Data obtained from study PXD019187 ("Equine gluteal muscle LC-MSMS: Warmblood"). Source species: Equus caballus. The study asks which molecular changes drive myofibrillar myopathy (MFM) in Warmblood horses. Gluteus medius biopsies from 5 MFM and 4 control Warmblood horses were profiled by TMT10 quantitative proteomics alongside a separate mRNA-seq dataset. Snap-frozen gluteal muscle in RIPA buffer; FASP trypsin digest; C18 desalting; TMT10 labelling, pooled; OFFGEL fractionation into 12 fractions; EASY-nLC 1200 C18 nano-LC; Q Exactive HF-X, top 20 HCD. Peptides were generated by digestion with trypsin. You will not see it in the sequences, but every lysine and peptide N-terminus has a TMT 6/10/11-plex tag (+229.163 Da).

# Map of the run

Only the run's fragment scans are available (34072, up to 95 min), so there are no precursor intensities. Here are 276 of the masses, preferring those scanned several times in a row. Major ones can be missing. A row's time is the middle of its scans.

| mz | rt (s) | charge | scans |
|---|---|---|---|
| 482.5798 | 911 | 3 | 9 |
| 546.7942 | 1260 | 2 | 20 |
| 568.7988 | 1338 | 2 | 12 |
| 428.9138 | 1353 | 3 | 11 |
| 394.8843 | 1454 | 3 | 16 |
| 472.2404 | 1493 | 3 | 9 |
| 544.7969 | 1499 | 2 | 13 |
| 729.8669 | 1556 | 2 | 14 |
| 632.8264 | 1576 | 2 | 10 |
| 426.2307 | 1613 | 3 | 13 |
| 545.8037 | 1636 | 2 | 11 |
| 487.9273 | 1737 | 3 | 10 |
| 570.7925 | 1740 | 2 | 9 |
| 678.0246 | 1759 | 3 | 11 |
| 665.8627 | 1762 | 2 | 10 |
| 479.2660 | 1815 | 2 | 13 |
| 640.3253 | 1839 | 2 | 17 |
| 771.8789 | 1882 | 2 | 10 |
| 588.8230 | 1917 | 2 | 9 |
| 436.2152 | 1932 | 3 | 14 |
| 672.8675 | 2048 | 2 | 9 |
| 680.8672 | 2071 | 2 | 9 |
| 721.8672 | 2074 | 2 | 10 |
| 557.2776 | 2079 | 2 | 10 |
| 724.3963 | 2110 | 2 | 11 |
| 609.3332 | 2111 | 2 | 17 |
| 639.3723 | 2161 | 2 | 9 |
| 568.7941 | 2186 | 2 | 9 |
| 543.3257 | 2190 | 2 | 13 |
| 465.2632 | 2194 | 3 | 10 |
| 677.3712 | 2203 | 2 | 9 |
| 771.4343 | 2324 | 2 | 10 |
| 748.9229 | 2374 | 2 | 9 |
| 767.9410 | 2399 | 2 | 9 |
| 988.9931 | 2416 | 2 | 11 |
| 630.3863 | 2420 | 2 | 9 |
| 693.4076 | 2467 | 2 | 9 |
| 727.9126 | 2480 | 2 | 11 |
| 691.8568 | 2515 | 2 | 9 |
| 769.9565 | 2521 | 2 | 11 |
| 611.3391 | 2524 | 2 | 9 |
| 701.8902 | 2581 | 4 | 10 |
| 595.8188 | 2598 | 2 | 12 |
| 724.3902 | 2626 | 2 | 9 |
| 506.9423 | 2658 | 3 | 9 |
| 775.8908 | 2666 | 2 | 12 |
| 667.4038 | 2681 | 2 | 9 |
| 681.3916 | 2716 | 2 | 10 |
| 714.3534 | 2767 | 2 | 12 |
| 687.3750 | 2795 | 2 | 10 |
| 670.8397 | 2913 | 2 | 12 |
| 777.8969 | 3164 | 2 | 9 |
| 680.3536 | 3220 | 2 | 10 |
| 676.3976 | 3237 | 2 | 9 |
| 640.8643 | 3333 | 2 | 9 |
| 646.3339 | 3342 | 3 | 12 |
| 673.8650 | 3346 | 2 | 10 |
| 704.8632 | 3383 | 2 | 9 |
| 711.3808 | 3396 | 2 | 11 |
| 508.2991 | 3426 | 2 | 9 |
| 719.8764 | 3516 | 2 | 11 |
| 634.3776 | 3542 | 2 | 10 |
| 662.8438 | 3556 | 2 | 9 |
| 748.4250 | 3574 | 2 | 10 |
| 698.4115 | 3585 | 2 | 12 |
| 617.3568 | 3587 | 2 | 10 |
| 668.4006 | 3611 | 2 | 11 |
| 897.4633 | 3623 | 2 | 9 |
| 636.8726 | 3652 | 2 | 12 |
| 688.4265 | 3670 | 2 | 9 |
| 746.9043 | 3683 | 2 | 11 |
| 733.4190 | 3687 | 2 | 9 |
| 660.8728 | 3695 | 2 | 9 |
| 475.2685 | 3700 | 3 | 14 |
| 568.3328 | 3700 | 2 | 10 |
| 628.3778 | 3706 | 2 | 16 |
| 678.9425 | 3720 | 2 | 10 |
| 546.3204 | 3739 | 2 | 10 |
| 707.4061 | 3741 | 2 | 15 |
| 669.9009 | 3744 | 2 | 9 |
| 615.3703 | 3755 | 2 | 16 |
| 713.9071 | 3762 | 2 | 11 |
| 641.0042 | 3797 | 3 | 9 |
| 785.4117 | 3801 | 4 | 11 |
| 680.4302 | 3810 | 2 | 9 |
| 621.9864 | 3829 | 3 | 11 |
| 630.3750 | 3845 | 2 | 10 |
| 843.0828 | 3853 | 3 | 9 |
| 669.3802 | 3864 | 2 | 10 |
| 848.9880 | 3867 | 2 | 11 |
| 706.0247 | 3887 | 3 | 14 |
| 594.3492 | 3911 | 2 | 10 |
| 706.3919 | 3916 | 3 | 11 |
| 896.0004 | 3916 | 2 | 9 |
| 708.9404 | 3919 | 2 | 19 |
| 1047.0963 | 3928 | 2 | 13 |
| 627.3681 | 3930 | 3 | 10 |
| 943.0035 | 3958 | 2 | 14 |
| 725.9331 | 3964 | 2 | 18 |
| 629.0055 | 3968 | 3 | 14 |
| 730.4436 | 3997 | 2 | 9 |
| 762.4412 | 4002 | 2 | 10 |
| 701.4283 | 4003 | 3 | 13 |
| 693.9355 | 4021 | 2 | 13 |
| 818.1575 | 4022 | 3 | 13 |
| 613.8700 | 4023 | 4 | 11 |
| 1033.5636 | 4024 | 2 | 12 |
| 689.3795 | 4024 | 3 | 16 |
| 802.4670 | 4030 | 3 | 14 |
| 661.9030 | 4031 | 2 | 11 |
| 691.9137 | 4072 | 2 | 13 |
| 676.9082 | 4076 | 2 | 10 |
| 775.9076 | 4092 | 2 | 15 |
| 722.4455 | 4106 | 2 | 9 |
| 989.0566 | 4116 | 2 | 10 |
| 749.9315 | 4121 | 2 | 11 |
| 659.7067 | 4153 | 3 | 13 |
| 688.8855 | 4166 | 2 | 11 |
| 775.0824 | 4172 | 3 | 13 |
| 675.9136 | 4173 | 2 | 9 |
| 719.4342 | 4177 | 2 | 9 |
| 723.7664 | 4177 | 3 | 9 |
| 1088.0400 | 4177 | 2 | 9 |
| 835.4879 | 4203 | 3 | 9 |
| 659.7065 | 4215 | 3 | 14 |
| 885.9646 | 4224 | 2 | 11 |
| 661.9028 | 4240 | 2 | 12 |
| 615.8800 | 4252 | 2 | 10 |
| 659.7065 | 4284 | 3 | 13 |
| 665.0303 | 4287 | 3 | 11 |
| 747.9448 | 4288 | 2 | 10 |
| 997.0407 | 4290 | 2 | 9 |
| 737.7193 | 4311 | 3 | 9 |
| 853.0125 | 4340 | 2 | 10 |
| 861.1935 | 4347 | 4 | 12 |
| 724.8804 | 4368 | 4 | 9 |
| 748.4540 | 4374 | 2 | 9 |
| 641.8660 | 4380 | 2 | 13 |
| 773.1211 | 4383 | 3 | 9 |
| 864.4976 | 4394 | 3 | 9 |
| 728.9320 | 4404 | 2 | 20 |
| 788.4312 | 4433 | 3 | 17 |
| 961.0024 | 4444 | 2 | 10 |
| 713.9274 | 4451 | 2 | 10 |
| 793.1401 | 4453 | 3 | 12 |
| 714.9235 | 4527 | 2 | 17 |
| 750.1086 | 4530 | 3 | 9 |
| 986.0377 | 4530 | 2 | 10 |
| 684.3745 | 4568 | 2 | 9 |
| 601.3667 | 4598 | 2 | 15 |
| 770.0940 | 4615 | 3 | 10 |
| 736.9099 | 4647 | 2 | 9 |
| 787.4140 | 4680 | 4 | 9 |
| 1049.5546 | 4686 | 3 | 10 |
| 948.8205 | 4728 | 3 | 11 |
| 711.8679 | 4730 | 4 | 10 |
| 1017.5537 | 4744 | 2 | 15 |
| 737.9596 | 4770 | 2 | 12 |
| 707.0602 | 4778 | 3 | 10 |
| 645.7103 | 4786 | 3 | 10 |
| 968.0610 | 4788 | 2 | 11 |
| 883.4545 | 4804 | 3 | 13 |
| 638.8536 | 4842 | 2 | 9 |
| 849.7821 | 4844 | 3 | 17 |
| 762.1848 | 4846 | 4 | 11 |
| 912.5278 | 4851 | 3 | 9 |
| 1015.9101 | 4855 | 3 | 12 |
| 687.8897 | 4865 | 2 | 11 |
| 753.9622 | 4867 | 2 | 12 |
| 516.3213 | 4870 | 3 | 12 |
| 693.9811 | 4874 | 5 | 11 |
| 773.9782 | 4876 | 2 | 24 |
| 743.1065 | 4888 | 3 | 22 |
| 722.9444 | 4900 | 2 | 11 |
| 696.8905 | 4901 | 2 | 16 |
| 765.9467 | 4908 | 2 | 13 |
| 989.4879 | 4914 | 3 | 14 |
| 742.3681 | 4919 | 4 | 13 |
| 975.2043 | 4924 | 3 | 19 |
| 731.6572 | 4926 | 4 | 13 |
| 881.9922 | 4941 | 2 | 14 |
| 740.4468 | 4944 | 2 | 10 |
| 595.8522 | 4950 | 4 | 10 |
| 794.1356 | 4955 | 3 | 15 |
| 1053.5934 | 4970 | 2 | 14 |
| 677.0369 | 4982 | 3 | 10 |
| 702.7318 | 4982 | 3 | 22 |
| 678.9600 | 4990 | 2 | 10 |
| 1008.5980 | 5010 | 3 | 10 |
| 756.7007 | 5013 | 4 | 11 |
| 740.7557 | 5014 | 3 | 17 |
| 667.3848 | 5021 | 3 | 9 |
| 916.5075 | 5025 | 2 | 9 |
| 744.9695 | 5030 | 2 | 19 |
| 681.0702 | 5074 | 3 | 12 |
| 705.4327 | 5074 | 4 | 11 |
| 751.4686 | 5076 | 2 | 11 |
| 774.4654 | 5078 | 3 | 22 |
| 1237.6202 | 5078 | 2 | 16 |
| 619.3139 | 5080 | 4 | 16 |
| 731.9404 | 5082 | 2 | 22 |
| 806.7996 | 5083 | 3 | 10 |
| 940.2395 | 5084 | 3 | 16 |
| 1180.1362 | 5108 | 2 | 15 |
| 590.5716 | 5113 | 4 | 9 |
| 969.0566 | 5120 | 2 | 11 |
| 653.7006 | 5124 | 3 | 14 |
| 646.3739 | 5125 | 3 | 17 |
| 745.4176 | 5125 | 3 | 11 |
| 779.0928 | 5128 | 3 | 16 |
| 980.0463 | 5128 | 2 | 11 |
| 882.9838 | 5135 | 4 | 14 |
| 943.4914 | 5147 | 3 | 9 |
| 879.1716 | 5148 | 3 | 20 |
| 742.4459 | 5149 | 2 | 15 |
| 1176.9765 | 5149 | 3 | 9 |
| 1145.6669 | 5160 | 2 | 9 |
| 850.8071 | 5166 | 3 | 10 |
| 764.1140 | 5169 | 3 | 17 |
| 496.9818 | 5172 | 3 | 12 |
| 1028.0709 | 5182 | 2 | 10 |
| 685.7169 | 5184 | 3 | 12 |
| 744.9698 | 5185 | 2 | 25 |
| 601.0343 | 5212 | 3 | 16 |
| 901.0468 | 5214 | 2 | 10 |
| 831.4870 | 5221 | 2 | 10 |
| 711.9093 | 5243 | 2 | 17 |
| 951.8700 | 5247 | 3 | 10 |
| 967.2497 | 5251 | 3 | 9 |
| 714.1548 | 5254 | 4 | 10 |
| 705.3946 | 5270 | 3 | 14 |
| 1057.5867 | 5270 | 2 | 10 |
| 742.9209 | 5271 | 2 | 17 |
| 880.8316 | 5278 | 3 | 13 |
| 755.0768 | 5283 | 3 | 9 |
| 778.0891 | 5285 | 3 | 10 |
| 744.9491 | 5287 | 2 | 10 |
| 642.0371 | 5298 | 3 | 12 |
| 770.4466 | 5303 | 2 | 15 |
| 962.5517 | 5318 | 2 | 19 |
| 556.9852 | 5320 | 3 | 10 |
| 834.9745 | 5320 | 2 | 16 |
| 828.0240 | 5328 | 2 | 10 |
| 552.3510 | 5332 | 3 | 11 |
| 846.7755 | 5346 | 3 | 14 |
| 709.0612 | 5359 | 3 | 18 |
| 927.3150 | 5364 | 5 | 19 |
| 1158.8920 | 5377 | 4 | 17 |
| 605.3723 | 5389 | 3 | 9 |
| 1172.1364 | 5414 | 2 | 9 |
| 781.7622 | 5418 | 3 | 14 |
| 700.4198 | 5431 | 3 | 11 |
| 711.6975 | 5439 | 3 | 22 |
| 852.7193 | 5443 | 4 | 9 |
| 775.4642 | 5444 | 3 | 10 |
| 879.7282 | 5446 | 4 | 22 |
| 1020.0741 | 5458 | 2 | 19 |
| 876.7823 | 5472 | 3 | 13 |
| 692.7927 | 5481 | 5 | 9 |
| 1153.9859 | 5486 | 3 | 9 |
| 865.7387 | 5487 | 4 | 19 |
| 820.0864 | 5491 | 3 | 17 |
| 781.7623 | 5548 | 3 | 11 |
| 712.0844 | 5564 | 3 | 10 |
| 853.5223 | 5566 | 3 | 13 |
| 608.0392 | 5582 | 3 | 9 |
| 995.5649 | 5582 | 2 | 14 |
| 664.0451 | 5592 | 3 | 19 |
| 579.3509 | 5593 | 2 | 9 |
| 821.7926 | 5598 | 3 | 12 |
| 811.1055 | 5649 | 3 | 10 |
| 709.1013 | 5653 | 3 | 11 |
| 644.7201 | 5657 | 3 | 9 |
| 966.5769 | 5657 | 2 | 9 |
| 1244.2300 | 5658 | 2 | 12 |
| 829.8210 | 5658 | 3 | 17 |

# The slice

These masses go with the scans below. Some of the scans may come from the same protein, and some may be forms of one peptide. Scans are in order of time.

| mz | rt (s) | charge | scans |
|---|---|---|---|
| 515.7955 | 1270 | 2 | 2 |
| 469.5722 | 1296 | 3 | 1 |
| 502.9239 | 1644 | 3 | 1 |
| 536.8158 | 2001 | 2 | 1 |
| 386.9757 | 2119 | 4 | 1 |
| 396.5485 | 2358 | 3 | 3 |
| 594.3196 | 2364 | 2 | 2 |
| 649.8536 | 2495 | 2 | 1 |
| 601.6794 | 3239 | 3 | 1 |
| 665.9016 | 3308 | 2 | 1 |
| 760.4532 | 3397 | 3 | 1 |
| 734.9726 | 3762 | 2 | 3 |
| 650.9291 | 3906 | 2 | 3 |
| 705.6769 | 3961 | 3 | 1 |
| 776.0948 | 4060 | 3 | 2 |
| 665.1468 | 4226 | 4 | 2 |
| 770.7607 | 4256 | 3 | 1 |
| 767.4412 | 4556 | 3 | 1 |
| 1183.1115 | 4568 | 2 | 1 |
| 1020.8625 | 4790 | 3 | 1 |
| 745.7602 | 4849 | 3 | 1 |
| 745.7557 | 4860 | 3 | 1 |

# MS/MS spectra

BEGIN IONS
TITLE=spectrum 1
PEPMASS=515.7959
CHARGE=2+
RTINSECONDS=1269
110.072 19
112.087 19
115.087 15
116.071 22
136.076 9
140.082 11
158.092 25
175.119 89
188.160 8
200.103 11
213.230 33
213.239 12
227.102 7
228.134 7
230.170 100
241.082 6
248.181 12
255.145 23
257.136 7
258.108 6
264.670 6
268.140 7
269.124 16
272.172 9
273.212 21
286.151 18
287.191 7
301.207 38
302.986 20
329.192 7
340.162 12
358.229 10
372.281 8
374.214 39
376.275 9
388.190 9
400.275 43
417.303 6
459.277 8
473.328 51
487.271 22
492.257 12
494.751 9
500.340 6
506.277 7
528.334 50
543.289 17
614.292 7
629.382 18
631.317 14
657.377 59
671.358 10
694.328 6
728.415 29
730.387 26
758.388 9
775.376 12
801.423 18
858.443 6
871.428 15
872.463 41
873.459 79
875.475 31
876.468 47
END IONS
First choice: AVQEAQR
Confidence: very strong, 99%
Next best: none
Source protein: Collagen alpha-1(VI) chain (COL6A1, A0A3Q2KM06)
Peak labels:
ion	m/z
imm R-17	112.09
y1-17	158.09
y1	175.12
cleaved tag	230.17
a1	273.21
y2-17	286.15
b1	301.21
a2	372.28
y3	374.21
b2	400.28
a3	500.34
b3	528.33
y5-17	614.29
a4	629.38
y5	631.32
b4	657.38
b5	728.42
y6	730.39

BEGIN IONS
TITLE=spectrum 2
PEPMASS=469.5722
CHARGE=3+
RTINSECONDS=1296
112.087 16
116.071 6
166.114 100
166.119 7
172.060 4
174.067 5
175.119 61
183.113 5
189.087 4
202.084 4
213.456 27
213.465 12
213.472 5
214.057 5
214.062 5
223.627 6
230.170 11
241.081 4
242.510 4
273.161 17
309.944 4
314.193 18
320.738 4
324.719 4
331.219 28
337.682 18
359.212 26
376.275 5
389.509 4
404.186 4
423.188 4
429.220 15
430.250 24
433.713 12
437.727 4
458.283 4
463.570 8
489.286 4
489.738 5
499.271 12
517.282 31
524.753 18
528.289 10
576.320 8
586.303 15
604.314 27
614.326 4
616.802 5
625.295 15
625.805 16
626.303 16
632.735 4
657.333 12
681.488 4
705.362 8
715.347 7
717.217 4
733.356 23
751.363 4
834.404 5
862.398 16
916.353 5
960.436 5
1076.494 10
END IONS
First choice: EASSEEVDRR
Confidence: very strong, 99%
Next best: none
Source protein: Collagen alpha-1(VI) chain (COL6A1, A0A3Q2KM06)
Peak labels:
ion	m/z
imm R-17	112.09
y2^2	166.11
y1	175.12
y3^2	223.63
cleaved tag	230.17
y4^2	273.16
y2-17	314.19
y2	331.22
y5^2	337.68
b1	359.21
y3-17	429.22
b2	430.25
p-18^3	463.57
a3	489.29
b3-18	499.27
b3	517.28
y9^2	524.75
y4-17	528.29
a4	576.32
b4-18	586.30
b4	604.31
b9^2	616.80
y5-17	657.33
a5	705.36
b5-18	715.35
b5	733.36
a6	834.40
b6	862.40
y8-17	960.44
b8	1076.49

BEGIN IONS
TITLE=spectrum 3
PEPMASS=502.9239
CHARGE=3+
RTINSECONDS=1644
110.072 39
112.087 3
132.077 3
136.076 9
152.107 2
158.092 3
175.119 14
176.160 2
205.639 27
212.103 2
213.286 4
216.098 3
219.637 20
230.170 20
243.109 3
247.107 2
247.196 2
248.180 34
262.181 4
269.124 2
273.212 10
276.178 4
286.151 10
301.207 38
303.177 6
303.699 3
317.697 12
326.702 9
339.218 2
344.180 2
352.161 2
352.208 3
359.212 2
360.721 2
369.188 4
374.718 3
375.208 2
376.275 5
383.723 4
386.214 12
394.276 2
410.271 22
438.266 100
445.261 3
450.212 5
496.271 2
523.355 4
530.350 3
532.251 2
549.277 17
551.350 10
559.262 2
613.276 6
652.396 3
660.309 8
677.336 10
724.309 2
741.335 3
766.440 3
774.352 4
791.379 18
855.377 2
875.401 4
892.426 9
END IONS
First choice: AHLTNQYM[Oxidation]QR
Confidence: very strong, 99%
Next best: none
Source protein: Polyadenylate-binding protein (PABPC4, F6Z154)
Peak labels:
ion	m/z
imm H	110.07
imm R-17	112.09
imm Y	136.08
y1-17	158.09
y1	175.12
int(TN)	216.10
b2^2	219.64
cleaved tag	230.17
int(NQ)	243.11
a1	273.21
b3^2	276.18
y2-17	286.15
b1	301.21
y2	303.18
b4-18^2	317.70
b4^2	326.70
b5-18^2	374.72
b5-17^2	375.21
b5^2	383.72
y3-64	386.21
a2	410.27
b2	438.27
y3	450.21
a3	523.36
y4-64	549.28
b3	551.35
y4	613.28
b4	652.40
y5-64	677.34
y5-17	724.31
y5	741.34
b5	766.44
y6-64	791.38
y6	855.38
y7-64	892.43

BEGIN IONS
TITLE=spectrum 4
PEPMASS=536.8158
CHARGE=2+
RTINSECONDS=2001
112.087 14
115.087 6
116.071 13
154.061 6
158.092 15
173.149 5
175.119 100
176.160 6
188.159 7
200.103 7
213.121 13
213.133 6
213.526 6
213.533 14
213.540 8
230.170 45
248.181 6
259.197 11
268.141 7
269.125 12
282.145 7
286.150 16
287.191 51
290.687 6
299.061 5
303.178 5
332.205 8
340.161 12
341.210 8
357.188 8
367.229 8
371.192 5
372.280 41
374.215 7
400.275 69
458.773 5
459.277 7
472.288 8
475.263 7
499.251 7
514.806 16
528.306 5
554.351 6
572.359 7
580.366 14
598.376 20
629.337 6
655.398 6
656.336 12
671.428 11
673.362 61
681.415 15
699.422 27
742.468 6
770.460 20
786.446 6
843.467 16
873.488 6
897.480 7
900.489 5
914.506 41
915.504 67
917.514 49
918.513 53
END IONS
First choice: GLPTTAQR
Confidence: very strong, 99%
Next best: none
Source protein: Polyadenylate-binding protein (PABPC4, F6Z154)
Peak labels:
ion	m/z
imm R-17	112.09
y1-17	158.09
y1	175.12
int(AQ)	200.10
cleaved tag	230.17
a1	259.20
y2-17	286.15
b1	287.19
y2	303.18
y3-17	357.19
int(PTTA)	371.19
a2	372.28
y3	374.22
b2	400.28
y4	475.26
int(PTTAQ)	499.25
p-17^2	528.31
b4-18	580.37
b4	598.38
y6-17	656.34
a5	671.43
y6	673.36
b5-18	681.42
b5	699.42
a6	742.47
b6	770.46
y7	786.45

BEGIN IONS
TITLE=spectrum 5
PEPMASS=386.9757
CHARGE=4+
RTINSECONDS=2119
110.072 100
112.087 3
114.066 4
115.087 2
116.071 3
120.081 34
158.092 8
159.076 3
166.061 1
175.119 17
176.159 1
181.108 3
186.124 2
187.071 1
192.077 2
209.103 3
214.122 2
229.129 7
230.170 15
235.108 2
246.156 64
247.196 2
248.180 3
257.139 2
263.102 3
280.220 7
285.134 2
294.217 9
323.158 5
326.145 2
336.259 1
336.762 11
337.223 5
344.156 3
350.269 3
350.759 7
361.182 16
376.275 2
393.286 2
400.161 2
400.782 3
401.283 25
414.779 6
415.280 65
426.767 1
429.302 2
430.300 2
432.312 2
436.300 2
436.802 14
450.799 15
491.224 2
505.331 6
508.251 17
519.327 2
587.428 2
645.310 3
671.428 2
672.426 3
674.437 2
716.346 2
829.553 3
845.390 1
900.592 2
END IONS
First choice: KIEAHFDAR
Confidence: very strong, 99%
Next best: none
Source protein: Titin (TTN, A0A9L0SSX3)
Peak labels:
ion	m/z
imm H	110.07
imm R-17	112.09
imm F	120.08
y1-17	158.09
int(DA-28)	159.08
y1	175.12
int(AH-28)	181.11
int(DA)	187.07
int(AH)	209.10
y2-17	229.13
cleaved tag	230.17
int(FD-28)	235.11
y2	246.16
int(HF-28)	257.14
int(FD)	263.10
int(HF)	285.13
b1^2	294.22
y5^2	323.16
y3-17	344.16
b2^2	350.76
y3	361.18
int(HFD)	400.16
b3^2	415.28
b4^2	450.80
y4-17	491.22
y4	508.25
b5^2	519.33
b1	587.43
y5	645.31
y6	716.35
b3	829.55
y7	845.39
b4	900.59

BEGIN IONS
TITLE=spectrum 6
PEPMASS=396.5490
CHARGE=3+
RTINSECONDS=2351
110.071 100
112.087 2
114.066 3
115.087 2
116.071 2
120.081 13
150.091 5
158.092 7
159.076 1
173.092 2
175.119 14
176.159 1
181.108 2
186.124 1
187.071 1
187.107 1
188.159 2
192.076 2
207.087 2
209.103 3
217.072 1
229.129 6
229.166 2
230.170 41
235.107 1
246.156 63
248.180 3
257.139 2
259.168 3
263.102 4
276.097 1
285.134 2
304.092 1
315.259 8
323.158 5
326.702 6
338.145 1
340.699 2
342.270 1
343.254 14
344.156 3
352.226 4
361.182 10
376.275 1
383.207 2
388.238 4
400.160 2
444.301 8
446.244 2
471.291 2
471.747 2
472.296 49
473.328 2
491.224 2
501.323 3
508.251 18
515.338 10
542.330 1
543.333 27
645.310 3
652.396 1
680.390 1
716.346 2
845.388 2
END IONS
Compared with scan 5, this peptide measures about 357.25 Da lighter. Shared peaks include that scan's y1, y2, y3, y4, y5, y5^2, y6 and y7. Moved by the same mass, divided by the ion's charge: that scan's b3 to 472.30 (b2 here), b4 to 543.33 (b3 here), b5^2 to 340.70 (b4^2 here).
First choice: IEAHFDAR
Confidence: very strong, 99%
Next best: none
Source protein: Titin (TTN, A0A9L0SSX3)
Peak labels:
ion	m/z
imm H	110.07
imm R-17	112.09
imm F	120.08
y1-17	158.09
int(DA-28)	159.08
y1	175.12
int(AH-28)	181.11
int(DA)	187.07
int(AH)	209.10
y2-17	229.13
cleaved tag	230.17
int(FD-28)	235.11
y2	246.16
int(HF-28)	257.14
int(FD)	263.10
int(HF)	285.13
a1	315.26
y5^2	323.16
int(EAH)	338.15
b4^2	340.70
b1	343.25
y3-17	344.16
y3	361.18
int(HFD)	400.16
a2	444.30
b6^2	471.75
b2	472.30
y4-17	491.22
y4	508.25
a3	515.34
b3	543.33
y5	645.31
a4	652.40
b4	680.39
y6	716.35
y7	845.39

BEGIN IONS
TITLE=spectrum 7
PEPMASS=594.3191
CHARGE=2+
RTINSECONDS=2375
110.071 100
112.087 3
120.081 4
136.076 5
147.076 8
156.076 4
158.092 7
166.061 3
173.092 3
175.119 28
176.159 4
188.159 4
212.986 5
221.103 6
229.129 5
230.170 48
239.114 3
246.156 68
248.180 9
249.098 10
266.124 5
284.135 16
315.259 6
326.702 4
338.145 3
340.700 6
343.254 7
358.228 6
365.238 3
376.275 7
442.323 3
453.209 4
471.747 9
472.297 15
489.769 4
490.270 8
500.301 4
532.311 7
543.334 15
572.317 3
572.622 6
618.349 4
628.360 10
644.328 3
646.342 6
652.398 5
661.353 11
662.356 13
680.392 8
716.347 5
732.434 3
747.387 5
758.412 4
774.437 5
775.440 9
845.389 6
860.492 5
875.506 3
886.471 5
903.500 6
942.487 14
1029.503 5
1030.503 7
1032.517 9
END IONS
Same neutral mass as scan 6, in a different charge state and at about the same time. The peaks in common include scan 6's b3, b4, b4^2, b6^2, y1, y2, y6 and y7.
First choice: IEAHFDAR
Confidence: very strong, 99%
Next best: none
Source protein: Titin (TTN, A0A9L0SSX3)
Peak labels:
ion	m/z
imm H	110.07
imm R-17	112.09
imm F	120.08
y1-17	158.09
y1	175.12
y2-17	229.13
cleaved tag	230.17
y2	246.16
a1	315.26
int(EAH)	338.15
b4^2	340.70
b1	343.25
b6^2	471.75
b2	472.30
b3	543.33
a4	652.40
b4	680.39
y6	716.35
y7	845.39
b6	942.49

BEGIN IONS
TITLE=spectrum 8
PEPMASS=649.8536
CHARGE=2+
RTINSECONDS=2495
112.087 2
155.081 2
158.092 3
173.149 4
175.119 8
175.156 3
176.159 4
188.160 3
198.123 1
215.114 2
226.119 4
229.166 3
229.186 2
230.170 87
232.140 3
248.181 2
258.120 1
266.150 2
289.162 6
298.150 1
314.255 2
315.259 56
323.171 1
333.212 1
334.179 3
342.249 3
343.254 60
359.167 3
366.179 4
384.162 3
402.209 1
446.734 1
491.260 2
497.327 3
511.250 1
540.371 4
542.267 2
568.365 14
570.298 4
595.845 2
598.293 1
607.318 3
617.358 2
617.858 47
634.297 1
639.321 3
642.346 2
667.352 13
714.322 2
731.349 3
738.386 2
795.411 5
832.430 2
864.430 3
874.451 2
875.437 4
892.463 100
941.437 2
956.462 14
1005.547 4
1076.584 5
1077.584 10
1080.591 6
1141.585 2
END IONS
First choice: IPGAPPASM[Oxidation]GR
Confidence: very strong, 99%
Next best: none
Source protein: Rab GDP dissociation inhibitor (GDI2, A0A9L0TG45)
Peak labels:
ion	m/z
imm R-17	112.09
y1-17	158.09
y1	175.12
y2-17	215.11
int(PGA)	226.12
cleaved tag	230.17
y2	232.14
int(APP)	266.15
a1	315.26
int(PGAP)	323.17
y7-64^2	334.18
b1	343.25
y7^2	366.18
y4-64	402.21
int(PGAPPA)	491.26
b3	497.33
a4	540.37
b4	568.37
y6-64	570.30
p-64^2	617.86
y6	634.30
y7-64	667.35
y7-17	714.32
y7	731.35
y8-64	738.39
y9-64	795.41
y10-64	892.46
y10	956.46

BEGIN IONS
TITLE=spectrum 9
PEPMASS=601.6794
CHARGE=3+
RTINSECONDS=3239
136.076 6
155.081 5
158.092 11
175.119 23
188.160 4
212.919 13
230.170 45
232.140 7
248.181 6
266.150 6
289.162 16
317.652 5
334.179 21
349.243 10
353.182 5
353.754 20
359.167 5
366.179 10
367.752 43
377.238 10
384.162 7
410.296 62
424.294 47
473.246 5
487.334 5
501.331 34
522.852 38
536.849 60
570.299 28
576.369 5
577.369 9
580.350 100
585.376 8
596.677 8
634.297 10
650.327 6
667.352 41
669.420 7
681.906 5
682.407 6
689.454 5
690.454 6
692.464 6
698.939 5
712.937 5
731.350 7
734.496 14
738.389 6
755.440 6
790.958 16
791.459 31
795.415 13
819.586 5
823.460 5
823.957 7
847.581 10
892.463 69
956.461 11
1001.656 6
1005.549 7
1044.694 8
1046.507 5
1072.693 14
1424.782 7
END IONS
Relative to scan 8, the neutral mass is about 504.32 Da heavier. Shared peaks include scan 8's y1, y2, y6, y7, y7^2 and y10. Shifted by that mass: that scan's b1 to 847.58 (b3 here), b3 to 1001.66 (b5 here), b4 to 1072.69 (b6 here).
First choice: FKIPGAPPASM[Oxidation]GR
Confidence: very strong, 99%
Next best: none
Source protein: Rab GDP dissociation inhibitor (GDI2, A0A9L0TG45)
Peak labels:
ion	m/z
y1-17	158.09
y1	175.12
cleaved tag	230.17
y2	232.14
int(APP)	266.15
y6^2	317.65
y7-64^2	334.18
a1	349.24
int(PPAS)	353.18
y7^2	366.18
b2^2	367.75
b1	377.24
b3^2	424.29
y5-64	473.25
b5^2	501.33
b6^2	536.85
y6-64	570.30
b7-18^2	576.37
p-64^3	580.35
b7^2	585.38
y6	634.30
y7-64	667.35
b9^2	669.42
b10^2	712.94
y7	731.35
b2	734.50
y8-64	738.39
y9-64	795.42
a3	819.59
b3	847.58
y10-64	892.46
y10	956.46
b5	1001.66
y11-64	1005.55
a6	1044.69
b6	1072.69

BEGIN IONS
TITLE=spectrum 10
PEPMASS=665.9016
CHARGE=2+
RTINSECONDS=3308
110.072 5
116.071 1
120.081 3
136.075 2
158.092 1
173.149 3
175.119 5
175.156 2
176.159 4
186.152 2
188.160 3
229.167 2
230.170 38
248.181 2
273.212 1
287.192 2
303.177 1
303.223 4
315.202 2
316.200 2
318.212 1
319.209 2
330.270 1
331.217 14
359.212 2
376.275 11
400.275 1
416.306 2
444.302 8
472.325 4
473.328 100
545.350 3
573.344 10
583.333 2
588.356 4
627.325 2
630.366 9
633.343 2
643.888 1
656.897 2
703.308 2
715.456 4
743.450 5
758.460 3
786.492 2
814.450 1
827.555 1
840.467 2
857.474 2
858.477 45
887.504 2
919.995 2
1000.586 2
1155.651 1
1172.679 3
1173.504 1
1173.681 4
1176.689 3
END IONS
First choice: TLEGIDPK
Confidence: very strong, 99%
Next best: none
Source protein: Rab GDP dissociation inhibitor (GDI2, A0A9L0TG45)
Peak labels:
ion	m/z
cleaved tag	230.17
a1	303.22
b1	331.22
y1	376.28
a2	416.31
b2	444.30
y2	473.33
a3	545.35
b3	573.34
y3	588.36
b4	630.37
p-18^2	656.90
a5	715.46
b5	743.45
y5	758.46
b6-18	840.47
b6	858.48
y6	887.50
y7	1000.59

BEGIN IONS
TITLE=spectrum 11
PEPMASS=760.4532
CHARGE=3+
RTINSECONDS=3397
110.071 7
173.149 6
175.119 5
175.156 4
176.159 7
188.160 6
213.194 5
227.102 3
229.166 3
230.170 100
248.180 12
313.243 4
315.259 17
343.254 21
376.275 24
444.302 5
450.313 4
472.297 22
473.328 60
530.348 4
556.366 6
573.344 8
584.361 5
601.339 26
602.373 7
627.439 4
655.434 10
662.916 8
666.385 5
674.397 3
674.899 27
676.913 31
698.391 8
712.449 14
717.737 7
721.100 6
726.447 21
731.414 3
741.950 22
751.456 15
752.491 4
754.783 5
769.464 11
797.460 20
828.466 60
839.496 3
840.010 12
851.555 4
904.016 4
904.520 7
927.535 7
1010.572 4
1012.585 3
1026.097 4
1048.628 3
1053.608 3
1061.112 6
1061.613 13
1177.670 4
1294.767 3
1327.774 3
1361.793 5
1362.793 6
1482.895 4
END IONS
First choice: IEEPVPTKVPEEPK
Confidence: very strong, 99%
Next best: none
Source protein: a variant or close relative of Titin (TTN, A0A9L0SSX3)
Peak labels:
ion	m/z
int(EP)	227.10
cleaved tag	230.17
a1	315.26
b1	343.25
y1	376.28
a2	444.30
b2	472.30
y2	473.33
int(PTK)	556.37
a3	573.34
y3-18	584.36
b3	601.34
y3	602.37
int(VPTK)	655.43
b8^2	676.91
b4	698.39
b9^2	726.45
y4	731.41
y9^2	741.95
int(PVPTK)	752.49
p-17^3	754.78
a5	769.46
b5	797.46
y5	828.47
b11^2	839.50
y11^2	840.01
int(PVPTKV)	851.56
b12^2	904.02
b12^2 M+1	904.52
y6	927.54
y9	1482.90

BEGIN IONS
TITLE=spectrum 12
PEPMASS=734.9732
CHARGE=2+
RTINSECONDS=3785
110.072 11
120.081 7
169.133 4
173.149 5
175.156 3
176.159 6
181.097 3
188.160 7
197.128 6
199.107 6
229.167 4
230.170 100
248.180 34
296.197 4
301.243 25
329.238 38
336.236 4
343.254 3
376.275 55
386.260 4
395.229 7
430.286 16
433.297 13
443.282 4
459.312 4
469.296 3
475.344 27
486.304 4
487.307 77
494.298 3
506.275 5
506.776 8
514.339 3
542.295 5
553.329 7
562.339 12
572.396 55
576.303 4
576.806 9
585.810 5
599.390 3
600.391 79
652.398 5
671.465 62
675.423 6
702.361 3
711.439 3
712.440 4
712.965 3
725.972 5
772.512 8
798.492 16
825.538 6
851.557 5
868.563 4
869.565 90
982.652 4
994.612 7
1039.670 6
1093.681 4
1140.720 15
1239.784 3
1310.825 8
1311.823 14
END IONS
First choice: VTGIPTPVVK
Confidence: very strong, 99%
Next best: none
Source protein: Titin (TTN, A0A9L0SSX3)
Peak labels:
ion	m/z
int(PV-28)	169.13
int(PT-18)	181.10
int(PV)	197.13
int(PT)	199.11
cleaved tag	230.17
int(PVV)	296.20
a1	301.24
b1	329.24
y1	376.28
int(PTPV)	395.23
b2	430.29
a3	459.31
b3-18	469.30
y2	475.34
b3	487.31
int(PTPVV)	494.30
a4	572.40
b4	600.39
y4	671.47
p-18^2	725.97
y5	772.51
b6	798.49
y6-18	851.56
y6	869.57
y7	982.65
b8	994.61
y8	1039.67
b9	1093.68
y9	1140.72
Looks chimeric with: VSHVSTGGGASLELLEGK, 3+, precursor 733.74. Ions: y2 433.30, b3 553.33, y3 562.34, b4 652.40, y4 675.42

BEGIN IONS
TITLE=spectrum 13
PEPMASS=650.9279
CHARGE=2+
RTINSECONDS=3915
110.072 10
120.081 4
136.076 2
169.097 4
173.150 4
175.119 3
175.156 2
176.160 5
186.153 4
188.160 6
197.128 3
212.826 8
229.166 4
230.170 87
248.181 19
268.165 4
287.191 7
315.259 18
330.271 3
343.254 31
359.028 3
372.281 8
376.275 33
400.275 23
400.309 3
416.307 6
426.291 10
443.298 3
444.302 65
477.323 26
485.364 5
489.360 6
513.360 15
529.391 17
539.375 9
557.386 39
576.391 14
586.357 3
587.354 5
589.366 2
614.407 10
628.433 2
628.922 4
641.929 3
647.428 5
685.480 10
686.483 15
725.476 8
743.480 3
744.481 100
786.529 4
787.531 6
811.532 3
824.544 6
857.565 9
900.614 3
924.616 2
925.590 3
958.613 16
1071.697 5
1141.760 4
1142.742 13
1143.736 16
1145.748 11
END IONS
First choice: LTIPAVTK
Confidence: very strong, 99%
Next best: none
Source protein: Titin (TTN, A0A9L0SSX3)
Peak labels:
ion	m/z
int(PA)	169.10
cleaved tag	230.17
int(PAV)	268.17
a1	315.26
b1	343.25
y1	376.28
a2	416.31
b2-18	426.29
b2	444.30
y2	477.32
a3	529.39
b3-18	539.38
b3	557.39
y3	576.39
p-18^2	641.93
y4	647.43
b5	725.48
y5	744.48
b6	824.54
y6	857.57
b7	925.59
y7	958.61
Looks chimeric with: GLITPVIK, 2+, precursor 649.94. Ions: b2 400.28, y2 489.36, b3 513.36, b4 614.41, y4 685.48, y5 786.53

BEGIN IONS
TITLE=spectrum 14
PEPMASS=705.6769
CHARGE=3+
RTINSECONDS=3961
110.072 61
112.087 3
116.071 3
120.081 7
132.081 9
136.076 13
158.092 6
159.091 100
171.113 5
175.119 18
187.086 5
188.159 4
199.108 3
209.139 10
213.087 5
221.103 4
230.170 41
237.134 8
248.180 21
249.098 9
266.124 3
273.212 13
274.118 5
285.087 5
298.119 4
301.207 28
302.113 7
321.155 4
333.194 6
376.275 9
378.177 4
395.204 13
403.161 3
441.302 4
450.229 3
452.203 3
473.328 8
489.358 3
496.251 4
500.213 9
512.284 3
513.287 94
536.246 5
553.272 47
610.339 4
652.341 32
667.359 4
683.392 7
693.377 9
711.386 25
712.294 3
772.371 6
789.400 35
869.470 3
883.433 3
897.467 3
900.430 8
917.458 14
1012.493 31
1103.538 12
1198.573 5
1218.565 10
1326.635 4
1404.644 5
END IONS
First choice: AEAAPGAEGEGQAHGAGLHR
Confidence: very weak, 30%
Next best: another sequence or form (moderate, 70%)
Source protein: N-terminal amino-acid N(alpha)-acetyltransferase NatA (NAA10, F6VM75), if the peptide is right
Peak labels:
ion	m/z
imm H	110.07
imm R-17	112.09
y1-17	158.09
y1	175.12
cleaved tag	230.17
a1	273.21
b1	301.21
y6	610.34
y16^2	772.37

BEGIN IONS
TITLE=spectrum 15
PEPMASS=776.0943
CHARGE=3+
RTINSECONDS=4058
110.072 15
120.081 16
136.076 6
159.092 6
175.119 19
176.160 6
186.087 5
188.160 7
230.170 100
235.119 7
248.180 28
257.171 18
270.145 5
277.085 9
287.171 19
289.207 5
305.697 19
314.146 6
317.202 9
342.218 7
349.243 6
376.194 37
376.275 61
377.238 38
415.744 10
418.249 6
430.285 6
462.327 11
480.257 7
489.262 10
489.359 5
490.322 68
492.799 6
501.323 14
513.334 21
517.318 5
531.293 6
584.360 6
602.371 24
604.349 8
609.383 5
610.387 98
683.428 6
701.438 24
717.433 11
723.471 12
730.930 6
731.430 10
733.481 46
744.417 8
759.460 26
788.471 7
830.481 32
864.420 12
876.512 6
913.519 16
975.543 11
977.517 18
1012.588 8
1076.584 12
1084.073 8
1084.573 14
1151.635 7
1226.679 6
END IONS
First choice: SIATVEM[Oxidation]VVDGQQLPHK
Confidence: very strong, 99%
Next best: none
Source protein: Titin (TTN, A0A9L0SSX3)
Peak labels:
ion	m/z
imm H	110.07
cleaved tag	230.17
y2^2	257.17
a1	289.21
y3^2	305.70
int(GQQ)	314.15
b1	317.20
y1	376.28
b2	430.29
b3	501.32
y2	513.33
b4-18	584.36
b4	602.37
y3	610.39
b5-18	683.43
b5	701.44
y4	723.47
b6	830.48
b7-64	913.52
b7	977.52
b8-64	1012.59
b8	1076.58
y8	1151.64
b10-64	1226.68
Looks chimeric with: STVSLAWEKPLYDGGSR, 3+, precursor 775.42. Ions: y1 175.12, y4 376.19, b2 418.25, b3 517.32, b4 604.35, b5 717.43, b6 788.47, y8 864.42

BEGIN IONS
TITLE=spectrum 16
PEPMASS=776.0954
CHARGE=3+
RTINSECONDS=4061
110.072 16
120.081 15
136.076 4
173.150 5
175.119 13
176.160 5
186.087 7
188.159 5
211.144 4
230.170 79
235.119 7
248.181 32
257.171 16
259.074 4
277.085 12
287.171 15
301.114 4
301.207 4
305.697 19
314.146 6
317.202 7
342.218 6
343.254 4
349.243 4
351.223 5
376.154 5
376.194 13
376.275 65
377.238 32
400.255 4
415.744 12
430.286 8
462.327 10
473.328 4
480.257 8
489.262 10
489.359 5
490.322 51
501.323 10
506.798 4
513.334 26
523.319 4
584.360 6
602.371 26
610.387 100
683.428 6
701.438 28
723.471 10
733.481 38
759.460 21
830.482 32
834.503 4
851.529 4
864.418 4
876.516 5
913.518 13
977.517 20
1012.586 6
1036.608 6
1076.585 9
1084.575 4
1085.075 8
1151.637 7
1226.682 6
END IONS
The same precursor as scan 15 and at about the same time. Shared peaks include scan 15's b8, y1, y2, y2^2, y3, y3^2, y4 and y8.
First choice: SIATVEM[Oxidation]VVDGQQLPHK
Confidence: very strong, 99%
Next best: none
Source protein: Titin (TTN, A0A9L0SSX3)
Peak labels:
ion	m/z
imm H	110.07
int(GQ)	186.09
int(LP)	211.14
cleaved tag	230.17
int(PH)	235.12
y2^2	257.17
int(EM[Oxidation]-18)	259.07
int(EM[Oxidation])	277.09
int(DGQ)	301.11
y3^2	305.70
int(GQQ)	314.15
b1	317.20
int(VEM[Oxidation])	376.15
y1	376.28
b2	430.29
a3	473.33
b3	501.32
y2	513.33
b4-18	584.36
b4	602.37
y3	610.39
b5-18	683.43
b5	701.44
y4	723.47
b6	830.48
y5-17	834.50
y5	851.53
b7-64	913.52
b7	977.52
b8-64	1012.59
y7	1036.61
b8	1076.59
y8	1151.64
b10-64	1226.68

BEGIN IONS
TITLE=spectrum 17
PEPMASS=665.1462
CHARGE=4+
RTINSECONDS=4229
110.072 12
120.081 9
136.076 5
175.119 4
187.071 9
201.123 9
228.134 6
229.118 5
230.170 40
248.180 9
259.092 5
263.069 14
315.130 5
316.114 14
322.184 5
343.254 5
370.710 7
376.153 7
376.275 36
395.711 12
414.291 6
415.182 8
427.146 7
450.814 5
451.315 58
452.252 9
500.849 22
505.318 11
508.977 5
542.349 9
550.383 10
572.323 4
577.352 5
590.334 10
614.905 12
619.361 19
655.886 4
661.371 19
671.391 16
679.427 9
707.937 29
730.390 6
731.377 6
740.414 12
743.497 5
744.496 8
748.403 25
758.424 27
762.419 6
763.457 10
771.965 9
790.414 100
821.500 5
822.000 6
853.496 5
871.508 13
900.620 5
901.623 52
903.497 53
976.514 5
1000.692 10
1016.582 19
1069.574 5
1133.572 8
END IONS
First choice: ATSTAELLVQGEEVVPAKK
Confidence: very strong, 99%
Next best: none
Source protein: Titin (TTN, A0A9L0SSX3)
Peak labels:
ion	m/z
int(GE)	187.07
int(EV-28)	201.12
int(VQ)	228.13
int(EV)	229.12
cleaved tag	230.17
int(EE)	259.09
int(QGE)	315.13
int(GEE)	316.11
y1	376.28
int(GEEV)	415.18
y4^2	451.32
y5^2	500.85
y6^2	550.38
b4-18	572.32
b4	590.33
y7^2	614.91
b5	661.37
y8^2	679.43
y9^2	707.94
a6	762.42
y10-17^2	763.46
y10^2	771.97
b6	790.41
y11^2	821.50
y11^2 M+1	822.00
y4	901.62
b7	903.50
y5	1000.69
b8	1016.58

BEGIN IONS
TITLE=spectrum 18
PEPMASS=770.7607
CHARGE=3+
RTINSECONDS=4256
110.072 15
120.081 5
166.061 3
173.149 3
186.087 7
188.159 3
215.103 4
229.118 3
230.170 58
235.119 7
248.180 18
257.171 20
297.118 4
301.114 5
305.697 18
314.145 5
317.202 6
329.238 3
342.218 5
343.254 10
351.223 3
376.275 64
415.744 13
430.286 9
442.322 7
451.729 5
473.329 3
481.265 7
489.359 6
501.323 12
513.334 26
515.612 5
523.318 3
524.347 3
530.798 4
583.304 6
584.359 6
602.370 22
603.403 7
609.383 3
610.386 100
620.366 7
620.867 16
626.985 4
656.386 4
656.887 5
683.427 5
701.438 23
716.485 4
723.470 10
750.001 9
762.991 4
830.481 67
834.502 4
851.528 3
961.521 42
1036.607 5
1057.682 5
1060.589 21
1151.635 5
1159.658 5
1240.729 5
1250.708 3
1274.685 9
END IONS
Against scan 15, the neutral mass is about 16.00 Da lighter. Shared peaks include that scan's b6, y1, y2, y2^2, y3, y3^2, y4 and y8. Shifted by that mass: that scan's b7 to 961.52, b8 to 1060.59.
First choice: SIATVEMVVDGQQLPHK
Confidence: very strong, 99%
Next best: none
Source protein: Titin (TTN, A0A9L0SSX3)
Peak labels:
ion	m/z
imm H	110.07
int(GQ)	186.09
int(VD)	215.10
int(VE)	229.12
cleaved tag	230.17
int(PH)	235.12
y2^2	257.17
int(DGQ)	301.11
y3^2	305.70
int(GQQ)	314.15
b1	317.20
y1	376.28
b2	430.29
a3	473.33
b3	501.32
y2	513.33
b4-18	584.36
b4	602.37
y3	610.39
b5-18	683.43
b5	701.44
y4	723.47
b6	830.48
y5-17	834.50
y5	851.53
b7	961.52
y7	1036.61
b8	1060.59
y8	1151.64
b9	1159.66
y9	1250.71
b10	1274.69

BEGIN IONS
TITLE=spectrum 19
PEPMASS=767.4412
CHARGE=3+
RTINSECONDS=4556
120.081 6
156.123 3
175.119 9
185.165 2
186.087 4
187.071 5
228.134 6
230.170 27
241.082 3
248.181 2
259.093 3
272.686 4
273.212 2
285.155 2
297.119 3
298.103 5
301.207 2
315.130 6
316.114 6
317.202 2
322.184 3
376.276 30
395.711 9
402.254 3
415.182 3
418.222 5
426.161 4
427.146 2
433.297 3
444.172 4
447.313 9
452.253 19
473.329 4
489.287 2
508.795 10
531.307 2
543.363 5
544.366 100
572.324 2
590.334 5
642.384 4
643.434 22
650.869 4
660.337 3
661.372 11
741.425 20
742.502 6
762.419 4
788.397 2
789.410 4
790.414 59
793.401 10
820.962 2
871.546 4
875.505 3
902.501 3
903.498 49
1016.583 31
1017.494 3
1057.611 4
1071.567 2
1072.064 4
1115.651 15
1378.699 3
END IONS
Relative to scan 17, this peptide measures about 357.25 Da lighter. Shared peaks include that scan's b4, b5, b6, b7, b8 and y1. Shifted by that mass, divided by the ion's charge: that scan's y4 to 544.37 (y3 here), y4^2 to 272.69 (y3^2 here), y5 to 643.43 (y4 here).
First choice: ATSTAELLVQGEEVVPAK
Confidence: very strong, 99%
Next best: none
Source protein: Titin (TTN, A0A9L0SSX3)
Peak labels:
ion	m/z
int(QG)	186.09
int(GE)	187.07
int(VQ)	228.13
cleaved tag	230.17
int(EE-18)	241.08
int(EE)	259.09
y3^2	272.69
a1	273.21
int(VQG)	285.16
int(QGE-18)	297.12
int(GEE-18)	298.10
b1	301.21
int(QGE)	315.13
int(GEE)	316.11
y1	376.28
b2	402.25
int(GEEV)	415.18
int(QGEE)	444.17
y2	447.31
b3	489.29
y3	544.37
b4-18	572.32
b4	590.33
y4	643.43
b5	661.37
y5	742.50
a6	762.42
b6	790.41
y6	871.55
a7	875.51
b7	903.50
b8	1016.58
y8	1057.61
b9	1115.65

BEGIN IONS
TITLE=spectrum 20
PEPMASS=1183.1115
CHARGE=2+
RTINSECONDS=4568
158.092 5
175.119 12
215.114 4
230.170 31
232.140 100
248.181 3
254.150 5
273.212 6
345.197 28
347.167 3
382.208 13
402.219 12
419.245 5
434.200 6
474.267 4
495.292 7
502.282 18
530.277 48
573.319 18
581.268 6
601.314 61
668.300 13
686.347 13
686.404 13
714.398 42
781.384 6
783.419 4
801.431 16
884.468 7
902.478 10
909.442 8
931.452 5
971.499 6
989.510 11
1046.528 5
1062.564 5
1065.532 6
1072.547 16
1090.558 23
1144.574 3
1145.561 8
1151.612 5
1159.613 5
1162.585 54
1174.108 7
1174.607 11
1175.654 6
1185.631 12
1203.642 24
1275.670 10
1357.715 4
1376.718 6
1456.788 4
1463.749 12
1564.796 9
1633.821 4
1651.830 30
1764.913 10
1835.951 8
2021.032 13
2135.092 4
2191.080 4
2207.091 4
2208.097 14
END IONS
First choice: DGQAISTSTLPGVQISFSDGR
Confidence: very strong, 99%
Next best: none
Source protein: Titin (TTN, A0A9L0SSX3)
Peak labels:
ion	m/z
y1-17	158.09
y1	175.12
y2-17	215.11
cleaved tag	230.17
y2	232.14
int(PGV)	254.15
b1	345.20
y3	347.17
int(PGVQ)	382.21
b2	402.22
y4	434.20
int(PGVQI)	495.29
a3	502.28
b3	530.28
a4	573.32
y5	581.27
b4	601.31
y6	668.30
a5	686.40
b5	714.40
y7	781.38
b6-18	783.42
b6	801.43
b7-18	884.47
b7	902.48
y8	909.44
b8-18	971.50
b8	989.51
a9	1062.56
y10	1065.53
b9-18	1072.55
b9	1090.56
y11-18	1144.57
y11-17	1145.56
y11	1162.59
p-18^2	1174.11
p-17^2	1174.61
a10	1175.65
b10-18	1185.63
b10	1203.64
y12	1275.67
b12	1357.72
y13	1376.72
b13	1456.79
y14	1463.75
y15	1564.80
y16-18	1633.82
y16	1651.83
y17	1764.91
y18	1835.95
y20	2021.03

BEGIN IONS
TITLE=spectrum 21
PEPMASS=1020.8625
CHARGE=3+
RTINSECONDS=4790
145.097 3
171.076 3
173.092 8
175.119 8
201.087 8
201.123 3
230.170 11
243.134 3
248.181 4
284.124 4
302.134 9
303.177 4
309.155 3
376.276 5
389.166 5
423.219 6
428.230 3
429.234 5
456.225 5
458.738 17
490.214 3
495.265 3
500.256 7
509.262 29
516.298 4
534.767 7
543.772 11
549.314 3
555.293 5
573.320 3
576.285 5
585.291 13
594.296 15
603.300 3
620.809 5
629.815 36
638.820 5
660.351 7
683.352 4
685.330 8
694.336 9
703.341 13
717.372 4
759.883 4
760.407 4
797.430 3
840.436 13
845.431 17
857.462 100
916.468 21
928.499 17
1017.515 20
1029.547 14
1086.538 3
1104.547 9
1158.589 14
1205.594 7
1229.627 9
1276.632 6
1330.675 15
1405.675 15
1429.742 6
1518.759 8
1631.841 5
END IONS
First choice: ATNGSGQATSTAELLVTAETAPPNFVQR
Confidence: very strong, 99%
Next best: none
Source protein: Titin (TTN, A0A9L0SSX3)
Peak labels:
ion	m/z
int(AT-28)	145.10
int(AT)	173.09
y1	175.12
int(AE)	201.09
int(VT)	201.12
cleaved tag	230.17
int(EL)	243.13
int(TAE-18)	284.12
int(TAE)	302.13
y2	303.18
int(PPN)	309.16
int(STAE)	389.17
y7^2	429.23
int(PPNF)	456.23
b3	516.30
y4	549.31
int(PPNFV)	555.29
b4	573.32
b5	660.35
int(PPNFVQ)	683.35
b6	717.37
y6	760.41
y7-17	840.44
b7	845.43
y7	857.46
b8	916.47
y8	928.50
b9	1017.52
y9	1029.55
b10-18	1086.54
b10	1104.55
y10	1158.59
b11	1205.59
y11	1229.63
b12	1276.63
y12	1330.68
b13	1405.68
y13	1429.74
b14	1518.76
b15	1631.84

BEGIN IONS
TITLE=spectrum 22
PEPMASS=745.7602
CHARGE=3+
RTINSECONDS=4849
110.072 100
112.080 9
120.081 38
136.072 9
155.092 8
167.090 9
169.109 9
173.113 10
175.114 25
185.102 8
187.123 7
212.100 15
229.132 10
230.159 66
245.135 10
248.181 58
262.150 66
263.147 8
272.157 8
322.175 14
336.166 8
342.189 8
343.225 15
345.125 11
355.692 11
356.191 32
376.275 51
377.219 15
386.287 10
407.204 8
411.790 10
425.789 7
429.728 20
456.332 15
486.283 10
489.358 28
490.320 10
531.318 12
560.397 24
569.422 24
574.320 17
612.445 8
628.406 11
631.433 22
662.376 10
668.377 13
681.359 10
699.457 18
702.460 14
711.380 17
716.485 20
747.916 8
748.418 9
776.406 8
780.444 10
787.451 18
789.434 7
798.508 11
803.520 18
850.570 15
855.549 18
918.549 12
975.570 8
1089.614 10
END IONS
First choice: LLLFSDGNSQGATAAAIK
Confidence: very strong, 99%
Next best: none
Source protein: Collagen alpha-1(VI) chain (COL6A1, A0A3Q2KM06)
Peak labels:
ion	m/z
imm F	120.08
y5-17^2	343.23
y1	376.28
y2	489.36
y3	560.40
b3	569.42
y4	631.43
b4	716.49
b5	803.52
b6	918.55
b7	975.57
b8	1089.61

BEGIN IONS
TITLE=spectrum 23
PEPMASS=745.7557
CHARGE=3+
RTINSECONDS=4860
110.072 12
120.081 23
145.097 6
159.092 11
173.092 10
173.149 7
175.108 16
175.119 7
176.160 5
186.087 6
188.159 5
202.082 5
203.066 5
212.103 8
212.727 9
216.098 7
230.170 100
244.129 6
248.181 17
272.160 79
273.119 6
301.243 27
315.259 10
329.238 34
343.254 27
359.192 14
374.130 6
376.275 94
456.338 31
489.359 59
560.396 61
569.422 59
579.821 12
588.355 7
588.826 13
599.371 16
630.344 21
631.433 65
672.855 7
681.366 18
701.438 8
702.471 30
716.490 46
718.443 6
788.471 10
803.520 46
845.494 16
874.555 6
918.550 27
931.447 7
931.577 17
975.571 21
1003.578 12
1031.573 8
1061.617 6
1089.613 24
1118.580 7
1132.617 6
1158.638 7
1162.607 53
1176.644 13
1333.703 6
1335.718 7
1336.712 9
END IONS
The same precursor as scan 22 and at about the same time. Recurring here: scan 22's b5, b6, b7, b8, y1, y2, y3 and y4.
First choice: LLLFSDGNSQGATAAAIK
Confidence: very strong, 99%
Next best: none
Source protein: Collagen alpha-1(VI) chain (COL6A1, A0A3Q2KM06)
Peak labels:
ion	m/z
imm F	120.08
int(AT-28)	145.10
int(AT)	173.09
int(QG)	186.09
int(NS)	202.08
int(SD)	203.07
int(SQ)	216.10
cleaved tag	230.17
int(ATA)	244.13
int(SQG)	273.12
a1	315.26
b1	343.25
int(SDGN)	374.13
y1	376.28
b2	456.34
y2	489.36
y3	560.40
b3	569.42
y4	631.43
y5	702.47
b4	716.49
b5	803.52
y7	874.56
b6	918.55
y8	931.58
b7	975.57
a8	1061.62
b8	1089.61
b9-18	1158.64
b9	1176.64

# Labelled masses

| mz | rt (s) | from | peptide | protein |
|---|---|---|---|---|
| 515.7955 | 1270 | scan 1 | AVQEAQR | COL6A1 |
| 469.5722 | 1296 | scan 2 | EASSEEVDRR | COL6A1 |
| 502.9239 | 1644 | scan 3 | AHLTNQYM[Oxidation]QR | PABPC4 |
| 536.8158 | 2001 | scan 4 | GLPTTAQR | PABPC4 |
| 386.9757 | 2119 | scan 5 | KIEAHFDAR | TTN |
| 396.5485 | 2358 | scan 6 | IEAHFDAR | TTN |
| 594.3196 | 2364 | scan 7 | IEAHFDAR | TTN |
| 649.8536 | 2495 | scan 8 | IPGAPPASM[Oxidation]GR | GDI2 |
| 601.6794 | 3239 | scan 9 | FKIPGAPPASM[Oxidation]GR | GDI2 |
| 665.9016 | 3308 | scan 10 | TLEGIDPK | GDI2 |
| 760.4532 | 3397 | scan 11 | IEEPVPTKVPEEPK | a variant or close relative of TTN |
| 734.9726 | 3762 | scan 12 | VTGIPTPVVK | TTN |
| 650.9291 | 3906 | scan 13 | LTIPAVTK | TTN |
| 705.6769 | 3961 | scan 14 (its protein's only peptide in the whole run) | AEAAPGAEGEGQAHGAGLHR (only a guess) | NAA10, if the peptide is right (rests on one peptide) |
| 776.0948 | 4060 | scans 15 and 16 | SIATVEM[Oxidation]VVDGQQLPHK | TTN |
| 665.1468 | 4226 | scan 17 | ATSTAELLVQGEEVVPAKK | TTN |
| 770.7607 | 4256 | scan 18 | SIATVEMVVDGQQLPHK | TTN |
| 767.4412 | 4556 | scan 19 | ATSTAELLVQGEEVVPAK | TTN |
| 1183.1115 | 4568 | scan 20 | DGQAISTSTLPGVQISFSDGR | TTN |
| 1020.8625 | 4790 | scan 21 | ATNGSGQATSTAELLVTAETAPPNFVQR | TTN |
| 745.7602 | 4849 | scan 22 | LLLFSDGNSQGATAAAIK | COL6A1 |
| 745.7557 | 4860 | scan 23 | LLLFSDGNSQGATAAAIK | COL6A1 |

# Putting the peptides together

- Scans 1, 2, 22 and 23: 3 peptides of Collagen alpha-1(VI) chain (COL6A1, A0A3Q2KM06). These scans cover residues 928-955 and 957-963 of its 1027 residues.
- Scans 3 and 4: 2 peptides of Polyadenylate-binding protein (PABPC4, F6Z154). These scans cover residues 424-433 and 524-531 of its 708 residues.
- Scans 5, 6, 7, 11, 12, 13, 15, 16, 17, 18, 19, 20 and 21: 10 peptides of Titin (TTN, A0A9L0SSX3) or of its close relatives.
- Scans 8, 9 and 10: 3 peptides of Rab GDP dissociation inhibitor (GDI2, A0A9L0TG45). These scans cover residues 78-90 and 179-186 of its 467 residues.